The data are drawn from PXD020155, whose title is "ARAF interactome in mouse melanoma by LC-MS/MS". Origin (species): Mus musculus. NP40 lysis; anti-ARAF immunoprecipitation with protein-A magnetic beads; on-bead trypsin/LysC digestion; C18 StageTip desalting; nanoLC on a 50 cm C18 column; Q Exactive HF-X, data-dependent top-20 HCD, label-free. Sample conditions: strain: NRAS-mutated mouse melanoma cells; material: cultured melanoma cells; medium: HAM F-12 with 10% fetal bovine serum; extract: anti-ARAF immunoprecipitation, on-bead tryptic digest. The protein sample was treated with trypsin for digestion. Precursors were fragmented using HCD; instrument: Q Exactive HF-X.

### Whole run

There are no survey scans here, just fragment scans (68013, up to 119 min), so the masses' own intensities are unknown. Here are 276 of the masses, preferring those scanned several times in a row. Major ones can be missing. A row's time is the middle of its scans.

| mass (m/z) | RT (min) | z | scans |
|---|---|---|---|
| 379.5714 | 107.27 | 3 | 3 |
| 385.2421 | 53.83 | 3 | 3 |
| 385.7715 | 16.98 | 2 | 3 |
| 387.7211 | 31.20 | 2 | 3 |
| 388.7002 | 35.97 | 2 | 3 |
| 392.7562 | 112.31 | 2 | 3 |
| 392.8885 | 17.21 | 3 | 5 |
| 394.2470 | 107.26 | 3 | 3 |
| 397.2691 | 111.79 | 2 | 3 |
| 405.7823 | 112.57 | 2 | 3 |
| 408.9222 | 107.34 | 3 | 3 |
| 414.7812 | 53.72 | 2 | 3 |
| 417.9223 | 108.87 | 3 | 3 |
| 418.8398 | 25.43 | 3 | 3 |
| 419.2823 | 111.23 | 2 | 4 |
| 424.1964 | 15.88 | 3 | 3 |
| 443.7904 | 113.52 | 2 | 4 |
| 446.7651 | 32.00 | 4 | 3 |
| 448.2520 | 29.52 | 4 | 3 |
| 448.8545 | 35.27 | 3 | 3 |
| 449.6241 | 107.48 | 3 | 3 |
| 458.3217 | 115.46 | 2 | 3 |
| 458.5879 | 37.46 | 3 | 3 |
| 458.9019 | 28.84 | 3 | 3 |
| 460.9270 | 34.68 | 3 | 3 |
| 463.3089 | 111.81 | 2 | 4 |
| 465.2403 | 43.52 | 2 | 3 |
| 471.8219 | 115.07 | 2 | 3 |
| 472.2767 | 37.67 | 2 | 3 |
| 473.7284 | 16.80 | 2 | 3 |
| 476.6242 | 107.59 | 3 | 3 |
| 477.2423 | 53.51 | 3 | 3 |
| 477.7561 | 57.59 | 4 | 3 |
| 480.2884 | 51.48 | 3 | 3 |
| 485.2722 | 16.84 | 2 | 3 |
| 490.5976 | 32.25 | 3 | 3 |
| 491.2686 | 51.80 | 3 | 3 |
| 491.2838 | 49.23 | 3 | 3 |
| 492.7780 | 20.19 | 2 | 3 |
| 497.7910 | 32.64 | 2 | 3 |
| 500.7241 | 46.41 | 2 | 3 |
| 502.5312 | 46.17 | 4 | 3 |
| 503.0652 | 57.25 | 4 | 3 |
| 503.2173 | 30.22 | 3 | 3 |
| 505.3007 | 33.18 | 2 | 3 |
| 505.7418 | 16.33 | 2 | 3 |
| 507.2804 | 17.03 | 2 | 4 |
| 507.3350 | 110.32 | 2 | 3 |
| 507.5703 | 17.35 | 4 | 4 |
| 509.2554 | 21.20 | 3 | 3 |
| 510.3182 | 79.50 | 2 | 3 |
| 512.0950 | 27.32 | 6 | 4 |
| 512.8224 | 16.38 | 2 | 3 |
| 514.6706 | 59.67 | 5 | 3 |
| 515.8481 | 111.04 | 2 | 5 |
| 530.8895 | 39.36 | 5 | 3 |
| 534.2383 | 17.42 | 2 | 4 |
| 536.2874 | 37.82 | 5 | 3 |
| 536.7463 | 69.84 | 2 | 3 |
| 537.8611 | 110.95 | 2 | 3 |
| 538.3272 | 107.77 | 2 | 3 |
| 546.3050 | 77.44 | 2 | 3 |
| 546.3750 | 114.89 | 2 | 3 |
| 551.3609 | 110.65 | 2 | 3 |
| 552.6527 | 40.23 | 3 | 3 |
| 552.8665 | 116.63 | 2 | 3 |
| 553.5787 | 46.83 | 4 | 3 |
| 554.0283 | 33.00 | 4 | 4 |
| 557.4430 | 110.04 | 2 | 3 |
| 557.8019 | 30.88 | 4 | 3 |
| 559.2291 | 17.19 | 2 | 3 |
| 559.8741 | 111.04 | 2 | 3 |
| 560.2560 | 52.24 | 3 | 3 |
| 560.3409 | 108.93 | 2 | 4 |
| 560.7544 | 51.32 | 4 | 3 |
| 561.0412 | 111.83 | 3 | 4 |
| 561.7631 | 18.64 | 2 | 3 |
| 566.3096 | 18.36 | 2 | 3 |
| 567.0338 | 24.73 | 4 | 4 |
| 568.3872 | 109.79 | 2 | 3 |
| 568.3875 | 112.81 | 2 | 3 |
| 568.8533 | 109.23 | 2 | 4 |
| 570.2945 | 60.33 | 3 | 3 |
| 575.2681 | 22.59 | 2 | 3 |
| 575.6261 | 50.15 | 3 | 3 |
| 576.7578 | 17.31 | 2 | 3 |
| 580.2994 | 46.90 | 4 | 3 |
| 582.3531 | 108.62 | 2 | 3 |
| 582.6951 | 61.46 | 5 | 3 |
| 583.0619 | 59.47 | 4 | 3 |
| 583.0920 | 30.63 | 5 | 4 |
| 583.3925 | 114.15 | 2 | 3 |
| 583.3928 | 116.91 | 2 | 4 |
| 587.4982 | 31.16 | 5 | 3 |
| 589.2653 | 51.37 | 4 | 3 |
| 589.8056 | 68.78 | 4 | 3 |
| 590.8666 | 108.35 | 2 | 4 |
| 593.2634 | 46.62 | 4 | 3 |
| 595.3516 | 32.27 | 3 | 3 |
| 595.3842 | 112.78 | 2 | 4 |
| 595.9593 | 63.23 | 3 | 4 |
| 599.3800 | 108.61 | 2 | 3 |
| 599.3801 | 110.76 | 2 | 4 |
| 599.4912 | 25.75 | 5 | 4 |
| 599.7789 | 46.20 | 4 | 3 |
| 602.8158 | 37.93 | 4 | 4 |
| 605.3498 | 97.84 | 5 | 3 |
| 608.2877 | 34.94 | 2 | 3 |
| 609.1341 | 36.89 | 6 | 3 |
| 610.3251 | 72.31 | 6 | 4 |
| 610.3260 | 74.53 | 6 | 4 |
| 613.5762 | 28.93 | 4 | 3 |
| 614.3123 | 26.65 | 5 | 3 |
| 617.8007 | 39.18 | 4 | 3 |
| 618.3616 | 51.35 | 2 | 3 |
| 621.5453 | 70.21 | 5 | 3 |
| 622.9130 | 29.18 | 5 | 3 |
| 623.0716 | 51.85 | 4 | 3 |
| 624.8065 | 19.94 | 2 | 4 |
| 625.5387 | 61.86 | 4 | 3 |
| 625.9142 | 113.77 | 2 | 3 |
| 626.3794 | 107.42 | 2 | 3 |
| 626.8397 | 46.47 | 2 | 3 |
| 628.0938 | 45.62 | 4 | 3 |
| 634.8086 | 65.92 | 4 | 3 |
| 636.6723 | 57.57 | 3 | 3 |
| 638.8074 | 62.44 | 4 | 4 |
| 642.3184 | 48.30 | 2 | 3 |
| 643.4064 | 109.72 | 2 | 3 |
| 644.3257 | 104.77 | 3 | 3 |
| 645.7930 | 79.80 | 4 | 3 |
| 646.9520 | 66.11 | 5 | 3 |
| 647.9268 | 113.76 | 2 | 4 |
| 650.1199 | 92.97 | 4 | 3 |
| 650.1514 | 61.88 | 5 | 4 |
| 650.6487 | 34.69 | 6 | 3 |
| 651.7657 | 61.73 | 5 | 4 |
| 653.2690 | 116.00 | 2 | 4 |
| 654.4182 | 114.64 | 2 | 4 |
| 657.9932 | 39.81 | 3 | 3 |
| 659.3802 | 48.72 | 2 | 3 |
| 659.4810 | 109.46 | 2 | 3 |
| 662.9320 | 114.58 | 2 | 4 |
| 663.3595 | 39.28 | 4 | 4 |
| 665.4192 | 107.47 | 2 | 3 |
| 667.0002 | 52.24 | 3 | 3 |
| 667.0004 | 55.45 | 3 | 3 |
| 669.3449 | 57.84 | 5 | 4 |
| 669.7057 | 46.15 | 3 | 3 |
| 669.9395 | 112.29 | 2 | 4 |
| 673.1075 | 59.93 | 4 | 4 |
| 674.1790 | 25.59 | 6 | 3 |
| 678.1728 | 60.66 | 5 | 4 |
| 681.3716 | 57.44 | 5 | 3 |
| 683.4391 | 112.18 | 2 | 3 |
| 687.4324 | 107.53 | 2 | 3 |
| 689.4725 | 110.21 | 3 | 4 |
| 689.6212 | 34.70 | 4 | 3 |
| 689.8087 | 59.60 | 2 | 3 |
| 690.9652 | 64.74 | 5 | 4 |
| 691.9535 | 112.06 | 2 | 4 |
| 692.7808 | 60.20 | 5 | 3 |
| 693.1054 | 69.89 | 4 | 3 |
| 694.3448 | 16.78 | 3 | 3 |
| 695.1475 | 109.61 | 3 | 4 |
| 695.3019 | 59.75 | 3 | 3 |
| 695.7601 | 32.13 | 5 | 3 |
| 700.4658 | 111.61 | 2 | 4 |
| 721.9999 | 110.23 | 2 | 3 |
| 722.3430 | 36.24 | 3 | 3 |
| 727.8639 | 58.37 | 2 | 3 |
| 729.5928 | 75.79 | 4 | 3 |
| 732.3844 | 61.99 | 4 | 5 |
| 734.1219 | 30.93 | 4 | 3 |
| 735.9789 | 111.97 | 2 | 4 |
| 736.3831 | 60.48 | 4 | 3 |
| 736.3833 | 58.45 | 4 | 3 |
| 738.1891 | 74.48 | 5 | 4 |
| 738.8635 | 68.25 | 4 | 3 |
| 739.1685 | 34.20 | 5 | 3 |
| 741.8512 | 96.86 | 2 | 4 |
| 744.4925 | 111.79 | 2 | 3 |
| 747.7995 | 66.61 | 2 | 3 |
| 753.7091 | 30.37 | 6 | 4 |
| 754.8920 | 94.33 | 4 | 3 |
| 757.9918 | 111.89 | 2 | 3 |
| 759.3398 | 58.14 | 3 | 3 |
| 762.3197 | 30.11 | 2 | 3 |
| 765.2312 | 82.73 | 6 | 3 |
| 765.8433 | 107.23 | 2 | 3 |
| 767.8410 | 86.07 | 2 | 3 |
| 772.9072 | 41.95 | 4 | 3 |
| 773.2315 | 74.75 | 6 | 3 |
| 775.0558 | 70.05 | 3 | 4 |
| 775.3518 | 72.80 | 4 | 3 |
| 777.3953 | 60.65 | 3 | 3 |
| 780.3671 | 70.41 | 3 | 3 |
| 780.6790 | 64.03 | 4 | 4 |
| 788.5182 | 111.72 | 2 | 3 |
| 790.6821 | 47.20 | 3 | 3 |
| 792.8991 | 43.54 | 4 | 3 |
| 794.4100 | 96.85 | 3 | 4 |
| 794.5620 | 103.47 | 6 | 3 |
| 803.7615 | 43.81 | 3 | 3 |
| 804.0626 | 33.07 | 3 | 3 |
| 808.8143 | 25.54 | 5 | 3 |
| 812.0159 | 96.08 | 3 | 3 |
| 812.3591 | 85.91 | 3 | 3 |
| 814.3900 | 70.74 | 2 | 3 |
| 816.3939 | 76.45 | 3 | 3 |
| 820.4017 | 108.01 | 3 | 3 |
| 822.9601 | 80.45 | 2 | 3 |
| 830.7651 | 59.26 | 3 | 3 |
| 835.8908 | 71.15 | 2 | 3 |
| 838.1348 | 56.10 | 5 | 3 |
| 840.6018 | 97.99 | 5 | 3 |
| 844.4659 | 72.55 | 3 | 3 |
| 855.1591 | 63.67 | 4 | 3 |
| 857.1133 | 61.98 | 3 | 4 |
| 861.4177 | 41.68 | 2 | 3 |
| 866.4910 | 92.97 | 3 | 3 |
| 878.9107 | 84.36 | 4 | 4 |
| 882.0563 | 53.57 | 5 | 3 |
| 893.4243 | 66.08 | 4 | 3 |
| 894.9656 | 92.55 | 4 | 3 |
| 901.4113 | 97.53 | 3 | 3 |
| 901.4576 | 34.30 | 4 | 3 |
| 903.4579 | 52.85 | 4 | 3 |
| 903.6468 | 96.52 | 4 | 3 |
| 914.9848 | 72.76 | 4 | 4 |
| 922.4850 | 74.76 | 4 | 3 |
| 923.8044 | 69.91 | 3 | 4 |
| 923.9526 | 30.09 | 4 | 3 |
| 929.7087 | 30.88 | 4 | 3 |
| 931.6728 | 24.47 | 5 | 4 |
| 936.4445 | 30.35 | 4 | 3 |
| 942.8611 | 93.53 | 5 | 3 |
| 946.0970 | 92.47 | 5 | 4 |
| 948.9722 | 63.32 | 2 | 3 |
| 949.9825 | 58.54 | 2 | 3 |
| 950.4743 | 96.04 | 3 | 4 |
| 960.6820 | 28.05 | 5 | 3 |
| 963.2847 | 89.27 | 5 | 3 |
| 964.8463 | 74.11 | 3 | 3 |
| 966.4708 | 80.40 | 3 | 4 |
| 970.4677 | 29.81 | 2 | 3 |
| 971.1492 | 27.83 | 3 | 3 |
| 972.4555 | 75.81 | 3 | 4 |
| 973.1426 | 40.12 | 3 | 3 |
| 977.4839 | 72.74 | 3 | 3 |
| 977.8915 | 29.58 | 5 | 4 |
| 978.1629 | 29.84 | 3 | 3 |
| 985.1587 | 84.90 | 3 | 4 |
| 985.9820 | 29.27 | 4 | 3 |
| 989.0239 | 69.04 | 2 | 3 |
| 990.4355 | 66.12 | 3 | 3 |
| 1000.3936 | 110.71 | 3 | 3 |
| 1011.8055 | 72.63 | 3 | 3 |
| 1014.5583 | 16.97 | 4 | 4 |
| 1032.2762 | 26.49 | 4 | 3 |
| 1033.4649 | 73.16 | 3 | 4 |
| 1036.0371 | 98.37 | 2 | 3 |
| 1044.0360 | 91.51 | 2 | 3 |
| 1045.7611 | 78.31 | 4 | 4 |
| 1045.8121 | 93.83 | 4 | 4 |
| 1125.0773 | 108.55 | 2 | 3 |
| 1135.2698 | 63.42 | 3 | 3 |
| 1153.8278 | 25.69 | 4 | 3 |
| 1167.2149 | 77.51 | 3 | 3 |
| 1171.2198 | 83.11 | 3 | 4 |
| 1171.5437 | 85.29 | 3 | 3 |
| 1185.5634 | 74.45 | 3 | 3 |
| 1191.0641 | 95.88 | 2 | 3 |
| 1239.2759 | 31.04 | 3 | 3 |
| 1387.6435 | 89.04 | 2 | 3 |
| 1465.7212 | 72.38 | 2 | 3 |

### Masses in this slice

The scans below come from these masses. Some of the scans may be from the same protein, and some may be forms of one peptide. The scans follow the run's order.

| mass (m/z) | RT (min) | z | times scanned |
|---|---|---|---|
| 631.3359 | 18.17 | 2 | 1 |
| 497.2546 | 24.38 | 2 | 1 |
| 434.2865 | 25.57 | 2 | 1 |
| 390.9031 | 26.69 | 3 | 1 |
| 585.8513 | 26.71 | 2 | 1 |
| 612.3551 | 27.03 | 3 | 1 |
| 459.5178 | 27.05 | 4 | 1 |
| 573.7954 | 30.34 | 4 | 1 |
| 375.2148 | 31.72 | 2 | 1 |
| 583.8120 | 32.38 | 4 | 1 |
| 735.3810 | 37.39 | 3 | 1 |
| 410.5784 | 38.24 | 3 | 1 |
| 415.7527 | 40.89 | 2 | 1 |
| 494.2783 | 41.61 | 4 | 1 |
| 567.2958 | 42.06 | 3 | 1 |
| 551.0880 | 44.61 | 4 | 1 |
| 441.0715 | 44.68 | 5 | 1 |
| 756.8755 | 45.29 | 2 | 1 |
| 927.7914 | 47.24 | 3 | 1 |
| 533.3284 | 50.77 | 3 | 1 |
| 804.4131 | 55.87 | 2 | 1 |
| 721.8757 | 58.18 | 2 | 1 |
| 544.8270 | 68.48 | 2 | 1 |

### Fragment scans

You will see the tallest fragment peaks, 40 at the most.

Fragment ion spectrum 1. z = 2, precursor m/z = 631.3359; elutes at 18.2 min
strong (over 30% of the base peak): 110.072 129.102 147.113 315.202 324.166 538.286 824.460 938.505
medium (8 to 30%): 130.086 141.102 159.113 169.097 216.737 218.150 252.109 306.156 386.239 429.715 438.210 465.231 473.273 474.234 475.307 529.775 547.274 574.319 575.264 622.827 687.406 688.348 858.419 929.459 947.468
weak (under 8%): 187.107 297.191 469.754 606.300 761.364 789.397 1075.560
Peak assignments: 147.113: y1, 218.150: y2, 315.202: y3, 386.239: y4, 473.273: y5, 574.319: y6, 687.406: y7, 824.460: y8, 938.505: y9, 469.754: y9²⁺, 1075.560: y10, 538.286: y10²⁺, 187.107: b2, 324.166: b3, 438.210: b4, 575.264: b5, 688.348: b6, 789.397: b7, 947.468: b9, 474.234: b9²⁺, 129.102: y1-H2O, 130.086: y1-NH3, 297.191: y3-H2O, 529.775: y10-NH3²⁺, 169.097: b2-H2O, 306.156: b3-H2O, 858.419: b8-H2O, 429.715: b8-H2O²⁺, 929.459: b9-H2O, 465.231: b9-H2O²⁺, 159.113: a2, 547.274: a5, 622.827: p-NH3²⁺, 252.109: HN internal, 110.072: H immonium
Leading candidate: SVHNHLTSAPAK
ID confidence: almost certain
Protein: Ubinuclein-2 (Ubn2, Q80WC1)

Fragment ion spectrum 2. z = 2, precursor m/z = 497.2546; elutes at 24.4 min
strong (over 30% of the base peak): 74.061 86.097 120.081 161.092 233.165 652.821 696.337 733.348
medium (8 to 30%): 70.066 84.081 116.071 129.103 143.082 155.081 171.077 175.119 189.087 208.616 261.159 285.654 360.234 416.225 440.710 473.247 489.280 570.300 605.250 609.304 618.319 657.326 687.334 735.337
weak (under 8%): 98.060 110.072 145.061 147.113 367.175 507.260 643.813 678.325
Peak assignments: 147.113: y1, 360.234: y3, 489.280: y4, 618.319: y5, 733.348: y6, 367.175: y6²⁺, 440.710: y7²⁺, 261.159: b2, 129.103: y1-H2O, 233.165: a2, 84.081: K-NH3 immonium, 86.097: L/I immonium, 120.081: F immonium
Leading candidate: LFDEEGRK
ID confidence: almost certain
Protein: Ubinuclein-2 (Ubn2, Q80WC1)

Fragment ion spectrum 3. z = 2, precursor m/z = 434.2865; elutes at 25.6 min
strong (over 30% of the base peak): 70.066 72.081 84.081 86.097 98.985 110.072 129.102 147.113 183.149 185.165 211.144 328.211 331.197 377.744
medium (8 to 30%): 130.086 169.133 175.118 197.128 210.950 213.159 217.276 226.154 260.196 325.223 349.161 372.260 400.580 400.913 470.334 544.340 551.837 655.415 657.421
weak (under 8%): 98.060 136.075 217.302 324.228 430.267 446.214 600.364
Peak assignments: 147.113: y1, 372.260: y3, 544.340: y5, 377.744: y7²⁺, 211.144: b2, 324.228: b3, 129.102: y1-H2O, 130.086: y1-NH3, 183.149: a2, 70.066: P immonium, 84.081: K-NH3 immonium, 86.097: L/I immonium
Leading candidate: LPLATPKK
ID confidence: more likely than not
Protein: Ubinuclein-2 (Ubn2, Q80WC1), if the peptide is right

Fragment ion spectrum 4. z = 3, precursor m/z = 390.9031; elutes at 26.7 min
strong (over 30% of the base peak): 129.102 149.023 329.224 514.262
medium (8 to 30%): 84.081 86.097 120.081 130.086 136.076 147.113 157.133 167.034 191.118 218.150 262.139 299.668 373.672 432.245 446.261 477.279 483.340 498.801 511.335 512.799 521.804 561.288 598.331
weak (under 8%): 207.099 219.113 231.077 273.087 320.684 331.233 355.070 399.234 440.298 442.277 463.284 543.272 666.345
Peak assignments: 147.113: y1, 218.150: y2, 329.224: y6²⁺, 399.234: b3, 514.262: b4, 477.279: b8²⁺, 512.799: b9²⁺, 129.102: y1-H2O, 130.086: y1-NH3, 498.801: y9-H2O²⁺, 191.118: b3-H2O²⁺, 440.298: LRVA internal, 84.081: K-NH3 immonium, 86.097: L/I immonium
Leading candidate: RIEDLRVAAK
ID confidence: highly likely
Protein: Ubinuclein-2 (Ubn2, Q80WC1)

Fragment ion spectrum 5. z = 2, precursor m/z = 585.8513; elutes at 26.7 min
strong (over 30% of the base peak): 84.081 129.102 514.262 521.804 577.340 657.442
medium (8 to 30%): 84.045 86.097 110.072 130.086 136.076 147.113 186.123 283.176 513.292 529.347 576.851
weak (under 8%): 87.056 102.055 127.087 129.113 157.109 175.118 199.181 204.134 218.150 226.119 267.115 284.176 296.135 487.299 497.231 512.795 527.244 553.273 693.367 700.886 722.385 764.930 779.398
The same neutral mass as scan 4, at another charge and at about the same time. Recurring here: that scan's b4, b9²⁺, y1 and y2.
Peak assignments: 147.113: y1, 218.150: y2, 657.442: y6, 514.262: b4, 512.795: b9²⁺, 129.102: y1-H2O, 130.086: y1-NH3, 497.231: b4-NH3, 129.113: a1, 576.851: p-H2O²⁺, 577.340: p-NH3²⁺, 84.045: E-H2O immonium, 84.081: K-NH3 immonium, 86.097: L/I immonium, 102.055: E immonium
Leading candidate: RIEDLRVAAK
ID confidence: highly likely
Protein: Ubinuclein-2 (Ubn2, Q80WC1)

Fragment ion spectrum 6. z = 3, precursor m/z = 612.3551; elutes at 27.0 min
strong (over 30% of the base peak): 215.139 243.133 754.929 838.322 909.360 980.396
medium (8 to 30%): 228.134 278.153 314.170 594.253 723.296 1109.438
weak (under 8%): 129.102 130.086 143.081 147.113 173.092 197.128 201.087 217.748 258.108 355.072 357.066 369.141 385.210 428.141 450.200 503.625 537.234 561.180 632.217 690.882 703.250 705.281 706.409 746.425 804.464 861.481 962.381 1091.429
Peak assignments: 147.113: y1, 706.409: y12²⁺, 754.929: y13²⁺, 503.625: y13³⁺, 804.464: y14²⁺, 861.481: y15²⁺, 228.134: b2, 129.102: y1-H2O, 130.086: y1-NH3, 746.425: y13-NH3²⁺
Leading candidate: LNVPTTKPRPGLREEK
ID confidence: highly likely
Protein: Ubinuclein-2 (Ubn2, Q80WC1)

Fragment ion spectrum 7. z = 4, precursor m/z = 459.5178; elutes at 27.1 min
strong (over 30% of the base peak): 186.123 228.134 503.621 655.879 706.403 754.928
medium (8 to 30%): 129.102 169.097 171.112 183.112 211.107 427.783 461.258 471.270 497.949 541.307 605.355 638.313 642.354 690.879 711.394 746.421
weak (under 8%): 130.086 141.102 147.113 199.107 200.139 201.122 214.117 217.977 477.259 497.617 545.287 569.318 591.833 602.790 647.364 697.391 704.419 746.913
Same neutral mass as scan 6, at another charge and at about the same time. Shared peaks include that scan's b2, y1, y12²⁺, y13²⁺ and y13³⁺.
Peak assignments: 147.113: y1, 541.307: y9²⁺, 605.355: y10²⁺, 655.879: y11²⁺, 706.403: y12²⁺, 471.270: y12³⁺, 754.928: y13²⁺, 503.621: y13³⁺, 228.134: b2, 129.102: y1-H2O, 130.086: y1-NH3, 647.364: y11-NH3²⁺, 697.391: y12-H2O²⁺, 746.421: y13-NH3²⁺, 211.107: b2-NH3, 200.139: a2, 171.112: GL internal, 186.123: NV-CO internal, 199.107: PT internal, 214.117: NV internal
Leading candidate: LNVPTTKPRPGLREEK
ID confidence: highly likely
Protein: Ubinuclein-2 (Ubn2, Q80WC1)

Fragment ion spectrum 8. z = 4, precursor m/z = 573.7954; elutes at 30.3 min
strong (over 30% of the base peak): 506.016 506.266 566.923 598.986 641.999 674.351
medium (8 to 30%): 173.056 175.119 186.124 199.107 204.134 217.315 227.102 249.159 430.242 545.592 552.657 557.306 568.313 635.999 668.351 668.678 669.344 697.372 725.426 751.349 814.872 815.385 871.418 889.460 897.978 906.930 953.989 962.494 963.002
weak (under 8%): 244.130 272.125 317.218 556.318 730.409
Peak assignments: 175.119: y1, 897.978: y15²⁺, 598.986: y15³⁺, 962.494: y16²⁺, 641.999: y16³⁺, 674.351: y17³⁺, 506.016: y17⁴⁺, 173.056: b2, 272.125: b3, 889.460: y15-NH3²⁺, 953.989: y16-NH3²⁺, 244.130: a3, 506.266: y17⁴⁺ 13C, 963.002: y16²⁺ 13C
Leading candidate: DGVPEGTQLQAHRNPTYRPR
ID confidence: highly likely
Protein: Y-box-binding protein 3 (Ybx3, Q9JKB3)

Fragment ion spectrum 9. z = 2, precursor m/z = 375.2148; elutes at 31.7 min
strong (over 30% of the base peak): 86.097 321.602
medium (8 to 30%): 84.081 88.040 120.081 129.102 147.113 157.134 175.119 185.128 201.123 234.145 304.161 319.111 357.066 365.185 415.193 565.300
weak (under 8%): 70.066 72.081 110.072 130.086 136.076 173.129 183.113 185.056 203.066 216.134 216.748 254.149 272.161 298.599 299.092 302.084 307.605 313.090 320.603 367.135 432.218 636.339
Peak assignments: 147.113: y1, 234.145: y2, 365.185: y3, 565.300: y5, 636.339: y6, 185.128: b2, 272.161: b3, 129.102: y1-H2O, 130.086: y1-NH3, 216.134: y2-H2O, 254.149: b3-H2O, 157.134: a2, 173.129: SI-CO internal, 183.113: SI-H2O internal, 201.123: SI internal, 84.081: K-NH3 immonium, 86.097: L/I immonium
Leading candidate: LASIMSK
ID confidence: almost certain
Protein: Ubinuclein-2 (Ubn2, Q80WC1)

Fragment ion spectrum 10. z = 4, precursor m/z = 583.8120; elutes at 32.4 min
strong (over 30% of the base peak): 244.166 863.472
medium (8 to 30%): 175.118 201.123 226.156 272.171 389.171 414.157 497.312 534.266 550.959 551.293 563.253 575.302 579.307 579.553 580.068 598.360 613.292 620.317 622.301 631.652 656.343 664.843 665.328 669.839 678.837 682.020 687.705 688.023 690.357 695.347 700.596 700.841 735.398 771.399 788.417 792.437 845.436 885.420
Peak assignments: 244.166: y2, 497.312: y5, 598.360: y6, 792.437: y8, 863.472: y9, 845.436: b8, 622.301: b12²⁺, 678.837: b13²⁺, 631.652: b19³⁺, 226.156: y2-H2O, 735.398: y15-H2O²⁺, 771.399: y16-NH3²⁺, 613.292: b12-H2O²⁺, 669.839: b13-H2O²⁺, 579.307: p-H2O⁴⁺, 579.553: p-NH3⁴⁺, 201.123: SL internal
Leading candidate: KLDSTQTAHSSSLIAGHTGPVPK
ID confidence: highly likely
Protein: Ubinuclein-2 (Ubn2, Q80WC1)

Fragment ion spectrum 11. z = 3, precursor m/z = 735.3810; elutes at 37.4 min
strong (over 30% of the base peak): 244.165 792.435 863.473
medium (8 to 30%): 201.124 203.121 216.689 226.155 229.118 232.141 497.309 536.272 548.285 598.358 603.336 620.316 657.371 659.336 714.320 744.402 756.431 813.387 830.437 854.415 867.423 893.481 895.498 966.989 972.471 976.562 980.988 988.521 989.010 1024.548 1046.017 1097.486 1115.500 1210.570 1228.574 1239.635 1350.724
Compared with scan 10, this peptide measures about 128.10 Da lighter. Recurring here: that scan's y2, y5, y6, y8 and y9.
Peak assignments: 244.165: y2, 497.309: y5, 598.358: y6, 792.435: y8, 863.473: y9, 976.562: y10, 1350.724: y14, 744.402: y15²⁺, 830.437: y17²⁺, 988.521: y20²⁺, 1046.017: y21²⁺, 229.118: b2, 854.415: b8, 1115.500: b11, 1228.574: b12, 980.988: b20²⁺, 226.155: y2-H2O, 1097.486: b11-H2O, 1210.570: b12-H2O, 972.471: b20-NH3²⁺, 201.124: a2
Leading candidate: LDSTQTAHSSSLIAGHTGPVPK
ID confidence: almost certain
Protein: Ubinuclein-2 (Ubn2, Q80WC1)

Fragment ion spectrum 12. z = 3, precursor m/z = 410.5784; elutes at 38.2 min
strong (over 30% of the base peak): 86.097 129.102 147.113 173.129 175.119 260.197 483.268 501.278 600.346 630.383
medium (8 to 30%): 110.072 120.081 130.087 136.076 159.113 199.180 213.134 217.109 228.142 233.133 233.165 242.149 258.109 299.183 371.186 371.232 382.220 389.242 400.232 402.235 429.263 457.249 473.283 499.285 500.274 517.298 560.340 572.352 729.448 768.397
Peak assignments: 147.113: y1, 260.197: y2, 389.242: y3, 517.298: y4, 630.383: y5, 729.448: y6, 299.183: b3, 400.232: b4, 501.278: b5, 600.346: b6, 129.102: y1-H2O, 130.087: y1-NH3, 371.232: y3-H2O, 499.285: y4-H2O, 500.274: y4-NH3, 382.220: b4-H2O, 483.268: b5-H2O, 473.283: a5, 572.352: a6, 242.149: LQ internal, 258.109: QE internal, 86.097: L/I immonium
Leading candidate: RAATTVLQELK
ID confidence: almost certain
Protein: Double-stranded RNA-binding protein Staufen homolog 2 (Stau2, Q8CJ67)

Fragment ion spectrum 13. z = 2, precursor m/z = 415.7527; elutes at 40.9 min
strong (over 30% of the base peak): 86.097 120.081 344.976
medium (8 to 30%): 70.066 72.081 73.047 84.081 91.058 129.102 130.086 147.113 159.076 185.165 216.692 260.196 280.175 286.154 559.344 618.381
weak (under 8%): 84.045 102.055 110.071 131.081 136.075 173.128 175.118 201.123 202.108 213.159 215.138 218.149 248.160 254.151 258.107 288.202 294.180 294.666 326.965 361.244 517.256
Peak assignments: 147.113: y1, 248.160: y2, 361.244: y3, 559.344: y5, 280.175: y5²⁺, 159.076: b2, 129.102: y1-H2O, 130.086: y1-NH3, 254.151: b3-H2O, 131.081: a2, 70.066: P immonium, 84.081: K-NH3 immonium, 86.097: L/I immonium
Leading candidate: ASLPTLTK
ID confidence: almost certain
Protein: Polyhomeotic-like protein 2 (Phc2, Q9QWH1)

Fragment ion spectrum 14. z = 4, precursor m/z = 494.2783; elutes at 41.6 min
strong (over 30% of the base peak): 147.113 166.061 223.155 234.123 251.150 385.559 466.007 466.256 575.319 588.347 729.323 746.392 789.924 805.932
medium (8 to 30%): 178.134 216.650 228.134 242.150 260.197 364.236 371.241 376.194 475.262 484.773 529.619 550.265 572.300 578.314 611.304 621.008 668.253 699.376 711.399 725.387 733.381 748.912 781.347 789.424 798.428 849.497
Peak assignments: 147.113: y1, 385.559: y9³⁺, 699.376: y11²⁺, 748.912: y12²⁺, 805.932: y13²⁺, 575.319: y14³⁺, 621.008: y15³⁺, 466.007: y15⁴⁺, 251.150: b2, 364.236: b3, 529.619: b13³⁺, 223.155: a2, 466.256: y15⁴⁺ 13C
Leading candidate: LHLNVQDDRLREPLQK
ID confidence: almost certain
Protein: Ubinuclein-2 (Ubn2, Q80WC1)

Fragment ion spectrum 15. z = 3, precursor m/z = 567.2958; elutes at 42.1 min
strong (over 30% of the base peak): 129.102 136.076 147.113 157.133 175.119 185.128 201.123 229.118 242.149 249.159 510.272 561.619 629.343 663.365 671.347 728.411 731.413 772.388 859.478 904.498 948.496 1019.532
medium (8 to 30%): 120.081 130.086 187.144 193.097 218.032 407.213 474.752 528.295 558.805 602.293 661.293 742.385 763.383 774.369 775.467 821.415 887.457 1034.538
Peak assignments: 175.119: y1, 661.293: y5, 774.369: y6, 887.457: y7, 772.388: y12²⁺, 407.213: b6²⁺, 763.383: b12²⁺, 561.619: p-NH3³⁺
Leading candidate: REELERILEENNR
ID confidence: highly likely
Protein: Arginine and glutamate-rich protein 1 (Arglu1, Q3UL36)

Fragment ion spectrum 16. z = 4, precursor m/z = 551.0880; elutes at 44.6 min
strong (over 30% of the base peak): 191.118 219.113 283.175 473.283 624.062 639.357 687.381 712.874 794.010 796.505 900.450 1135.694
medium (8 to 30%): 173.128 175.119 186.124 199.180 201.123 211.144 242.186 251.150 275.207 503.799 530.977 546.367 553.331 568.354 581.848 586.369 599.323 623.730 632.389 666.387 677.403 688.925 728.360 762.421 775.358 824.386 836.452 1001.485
Peak assignments: 175.119: y1, 473.283: y4, 586.369: y5, 796.505: y7, 1135.694: y10, 568.354: y10²⁺, 794.010: y14²⁺, 623.730: y17³⁺, 219.113: b2, 191.118: a2, 283.175: PGK internal, 624.062: y17³⁺ 13C
Leading candidate: FANPGKPILKPNKPLILANR
ID confidence: highly likely
Protein: Small ribosomal subunit protein mS37 (Chchd1, Q9CQA6)

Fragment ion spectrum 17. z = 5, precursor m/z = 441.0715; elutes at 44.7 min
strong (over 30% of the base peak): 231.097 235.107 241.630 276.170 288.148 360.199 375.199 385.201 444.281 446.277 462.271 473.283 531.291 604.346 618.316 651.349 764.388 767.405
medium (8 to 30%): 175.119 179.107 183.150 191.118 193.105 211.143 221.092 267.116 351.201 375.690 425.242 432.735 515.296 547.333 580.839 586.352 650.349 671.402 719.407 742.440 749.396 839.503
Peak assignments: 175.119: y1, 360.199: y3, 473.283: y4, 191.118: a2
Leading candidate: FANPGKPILKPNKPLILANR
ID confidence: about even
Protein: Small ribosomal subunit protein mS37 (Chchd1, Q9CQA6), if the peptide is right
Probably co-isolated: RMPPPANLPSLK/3 at m/z 440.92, with 288.148: b2, 385.201: b3, 444.281: y4, 650.349: b6, 764.388: b7, 839.503: y8

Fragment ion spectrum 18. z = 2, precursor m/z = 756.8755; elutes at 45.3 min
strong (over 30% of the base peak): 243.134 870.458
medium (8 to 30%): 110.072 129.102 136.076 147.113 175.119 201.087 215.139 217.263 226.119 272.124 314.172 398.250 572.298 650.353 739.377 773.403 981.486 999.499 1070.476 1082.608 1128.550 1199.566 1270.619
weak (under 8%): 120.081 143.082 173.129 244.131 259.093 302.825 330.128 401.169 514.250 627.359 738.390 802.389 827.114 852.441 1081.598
Peak assignments: 147.113: y1, 773.403: y7, 870.458: y8, 999.499: y9, 1128.550: y10, 1270.619: y12, 243.134: b2, 314.172: b3, 514.250: b5, 129.102: y1-H2O, 852.441: y8-H2O, 981.486: y9-H2O, 215.139: a2, 143.082: AA internal, 201.087: EA internal, 259.093: EE internal, 272.124: EAA internal, 330.128: AEE internal, 401.169: EAAE internal
Leading candidate: LEAAEEPPGEELTK
ID confidence: almost certain
Protein: Cryptochrome-2 (Cry2, Q9R194)

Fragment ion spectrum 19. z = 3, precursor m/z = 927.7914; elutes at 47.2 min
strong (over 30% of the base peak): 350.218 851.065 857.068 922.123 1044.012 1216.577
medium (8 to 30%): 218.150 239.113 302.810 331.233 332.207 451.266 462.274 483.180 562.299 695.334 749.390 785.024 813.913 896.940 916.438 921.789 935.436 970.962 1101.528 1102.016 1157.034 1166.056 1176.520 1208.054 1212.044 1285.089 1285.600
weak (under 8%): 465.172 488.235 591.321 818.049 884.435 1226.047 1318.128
Peak assignments: 218.150: y2, 331.233: y3, 462.274: y4, 591.321: y5, 749.390: y12²⁺, 813.913: y13²⁺, 1044.012: y17²⁺, 1101.528: y18²⁺, 1166.056: y19²⁺, 1216.577: y20²⁺, 1285.089: y21²⁺, 857.068: y21³⁺, 350.218: b3, 451.266: b4, 695.334: b6, 1226.047: b20²⁺, 1318.128: b22²⁺, 1157.034: y19-H2O²⁺, 1208.054: y20-NH3²⁺, 332.207: b3-H2O, 562.299: b5-H2O, 921.789: p-H2O³⁺, 922.123: p-NH3³⁺, 239.113: HT internal, 483.180: HTED internal, 1285.600: y21²⁺ 13C
Leading candidate: LVHTEDPFTDEHKERQEVEMLAK
ID confidence: almost certain
Protein: Ubinuclein-2 (Ubn2, Q80WC1)

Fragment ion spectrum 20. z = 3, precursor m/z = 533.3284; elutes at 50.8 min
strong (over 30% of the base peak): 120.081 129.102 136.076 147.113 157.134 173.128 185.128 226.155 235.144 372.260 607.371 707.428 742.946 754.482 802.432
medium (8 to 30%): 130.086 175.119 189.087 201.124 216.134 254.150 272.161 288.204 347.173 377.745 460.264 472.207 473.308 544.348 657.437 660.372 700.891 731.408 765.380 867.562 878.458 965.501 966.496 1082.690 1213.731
Relative to scan 9, this peptide measures about 848.55 Da heavier. Shared peaks include that scan's b2, b3 and y1. Shifted by that mass: that scan's y2 to 1082.690 (y10 here), y3 to 1213.731 (y11 here).
Peak assignments: 147.113: y1, 372.260: y3, 473.308: y4, 544.348: y5, 754.482: y7, 377.745: y7²⁺, 867.562: y8, 1082.690: y10, 1213.731: y11, 607.371: y11²⁺, 707.428: y13²⁺, 742.946: y14²⁺, 185.128: b2, 272.161: b3, 731.408: b7, 129.102: y1-H2O, 130.086: y1-NH3, 254.150: b3-H2O, 157.134: a2, 173.128: SI-CO internal, 201.124: SI internal, 216.134: SK internal, 226.155: PK internal, 347.173: MSK internal
Leading candidate: LASIMSKLPLATPKK
ID confidence: almost certain
Protein: Ubinuclein-2 (Ubn2, Q80WC1)

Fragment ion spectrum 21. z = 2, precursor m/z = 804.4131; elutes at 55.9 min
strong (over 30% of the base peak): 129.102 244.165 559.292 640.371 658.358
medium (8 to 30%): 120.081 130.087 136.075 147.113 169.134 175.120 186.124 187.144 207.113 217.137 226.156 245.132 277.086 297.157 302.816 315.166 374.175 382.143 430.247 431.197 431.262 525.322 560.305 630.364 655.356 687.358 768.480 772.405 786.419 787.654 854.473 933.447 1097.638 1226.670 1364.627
Peak assignments: 147.113: y1, 244.165: y2, 430.247: y3, 640.371: y5, 768.480: y6, 1097.638: y9, 1226.670: y10, 687.358: y11²⁺, 382.143: b3, 129.102: y1-H2O, 130.087: y1-NH3, 226.156: y2-H2O, 525.322: y4-H2O, 655.356: y11-CH4SO²⁺, 207.113: a2, 772.405: p-CH4SO²⁺, 120.081: F immonium
Leading candidate: SFM[+15.9949]ETEVKPLWPK
ID confidence: almost certain
Protein: Ubinuclein-2 (Ubn2, Q80WC1)

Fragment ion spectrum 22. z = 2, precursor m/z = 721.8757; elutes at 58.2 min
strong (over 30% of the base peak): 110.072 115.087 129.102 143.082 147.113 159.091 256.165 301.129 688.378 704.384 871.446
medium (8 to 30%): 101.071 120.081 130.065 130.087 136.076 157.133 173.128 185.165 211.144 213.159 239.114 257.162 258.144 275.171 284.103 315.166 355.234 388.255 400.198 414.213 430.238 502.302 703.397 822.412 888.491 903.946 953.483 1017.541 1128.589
Peak assignments: 430.238: y4, 871.446: y8, 1128.589: y11, 315.166: b3
Leading candidate: NSLSGIPMNVPASR
ID confidence: about even
Protein: Ubinuclein-2 (Ubn2, Q80WC1), if the peptide is right
Probably co-isolated: AAIVYHTKEMESIWNLQK/3 at m/z 721.04, with 143.082: b2, 147.113: y1, 256.165: b3, 275.171: y2, 355.234: b4, 388.255: y3, 688.378: y5, 888.491: y7, 1017.541: y8

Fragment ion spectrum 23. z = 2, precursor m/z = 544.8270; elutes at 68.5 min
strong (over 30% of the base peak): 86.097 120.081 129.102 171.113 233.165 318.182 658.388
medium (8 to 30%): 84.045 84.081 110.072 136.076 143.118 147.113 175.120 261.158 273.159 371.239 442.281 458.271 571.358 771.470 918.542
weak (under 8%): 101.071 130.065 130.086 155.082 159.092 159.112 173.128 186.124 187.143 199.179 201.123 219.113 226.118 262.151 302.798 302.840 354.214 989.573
Peak assignments: 175.120: y1, 371.239: y3, 458.271: y4, 571.358: y5, 658.388: y6, 771.470: y7, 918.542: y8, 989.573: y9, 171.113: b2, 318.182: b3, 354.214: y3-NH3, 143.118: a2, 173.128: IS-CO internal, 201.123: IS internal, 219.113: AF internal, 233.165: FI-CO internal, 261.158: FI internal, 86.097: L/I immonium, 120.081: F immonium
Leading candidate: VAFISLSPVR
ID confidence: almost certain
Protein: Ubinuclein-2 (Ubn2, Q80WC1)

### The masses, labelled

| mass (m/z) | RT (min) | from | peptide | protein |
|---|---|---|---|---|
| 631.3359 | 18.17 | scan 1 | SVHNHLTSAPAK | Ubn2 |
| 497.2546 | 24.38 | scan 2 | LFDEEGRK | Ubn2 |
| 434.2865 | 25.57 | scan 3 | LPLATPKK (uncertain) | Ubn2, if the peptide is right |
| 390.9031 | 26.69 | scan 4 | RIEDLRVAAK | Ubn2 |
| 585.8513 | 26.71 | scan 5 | RIEDLRVAAK | Ubn2 |
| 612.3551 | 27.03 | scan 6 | LNVPTTKPRPGLREEK | Ubn2 |
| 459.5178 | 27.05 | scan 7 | LNVPTTKPRPGLREEK | Ubn2 |
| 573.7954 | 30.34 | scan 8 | DGVPEGTQLQAHRNPTYRPR | Ybx3 |
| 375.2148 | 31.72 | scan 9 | LASIMSK | Ubn2 |
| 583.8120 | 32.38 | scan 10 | KLDSTQTAHSSSLIAGHTGPVPK | Ubn2 |
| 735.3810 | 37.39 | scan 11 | LDSTQTAHSSSLIAGHTGPVPK | Ubn2 |
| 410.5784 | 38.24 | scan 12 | RAATTVLQELK | Stau2 |
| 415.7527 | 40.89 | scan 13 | ASLPTLTK | Phc2 |
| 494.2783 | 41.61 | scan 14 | LHLNVQDDRLREPLQK | Ubn2 |
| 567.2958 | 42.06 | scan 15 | REELERILEENNR | Arglu1 |
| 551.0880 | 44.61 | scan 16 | FANPGKPILKPNKPLILANR | Chchd1 |
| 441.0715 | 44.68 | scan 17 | FANPGKPILKPNKPLILANR (uncertain) | Chchd1, if the peptide is right |
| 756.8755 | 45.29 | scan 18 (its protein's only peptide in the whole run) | LEAAEEPPGEELTK | Cry2 (rests on one peptide) |
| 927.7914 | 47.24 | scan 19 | LVHTEDPFTDEHKERQEVEMLAK | Ubn2 |
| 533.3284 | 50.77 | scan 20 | LASIMSKLPLATPKK | Ubn2 |
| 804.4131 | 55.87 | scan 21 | SFM[+15.9949]ETEVKPLWPK | Ubn2 |
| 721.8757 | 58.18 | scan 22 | NSLSGIPMNVPASR (uncertain) | Ubn2, if the peptide is right |
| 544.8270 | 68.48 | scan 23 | VAFISLSPVR | Ubn2 |

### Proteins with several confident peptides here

- Scans 1, 2, 4, 5, 6, 7, 9, 10, 11, 14, 19, 20, 21 and 23: 12 peptides of Ubinuclein-2 (Ubn2, Q80WC1). These scans cover residues 7-16, 145-167, 445-462, 513-528, 626-638, 652-663 and 759-811 of its 1314 residues. Scans 3 and 22 may belong here too.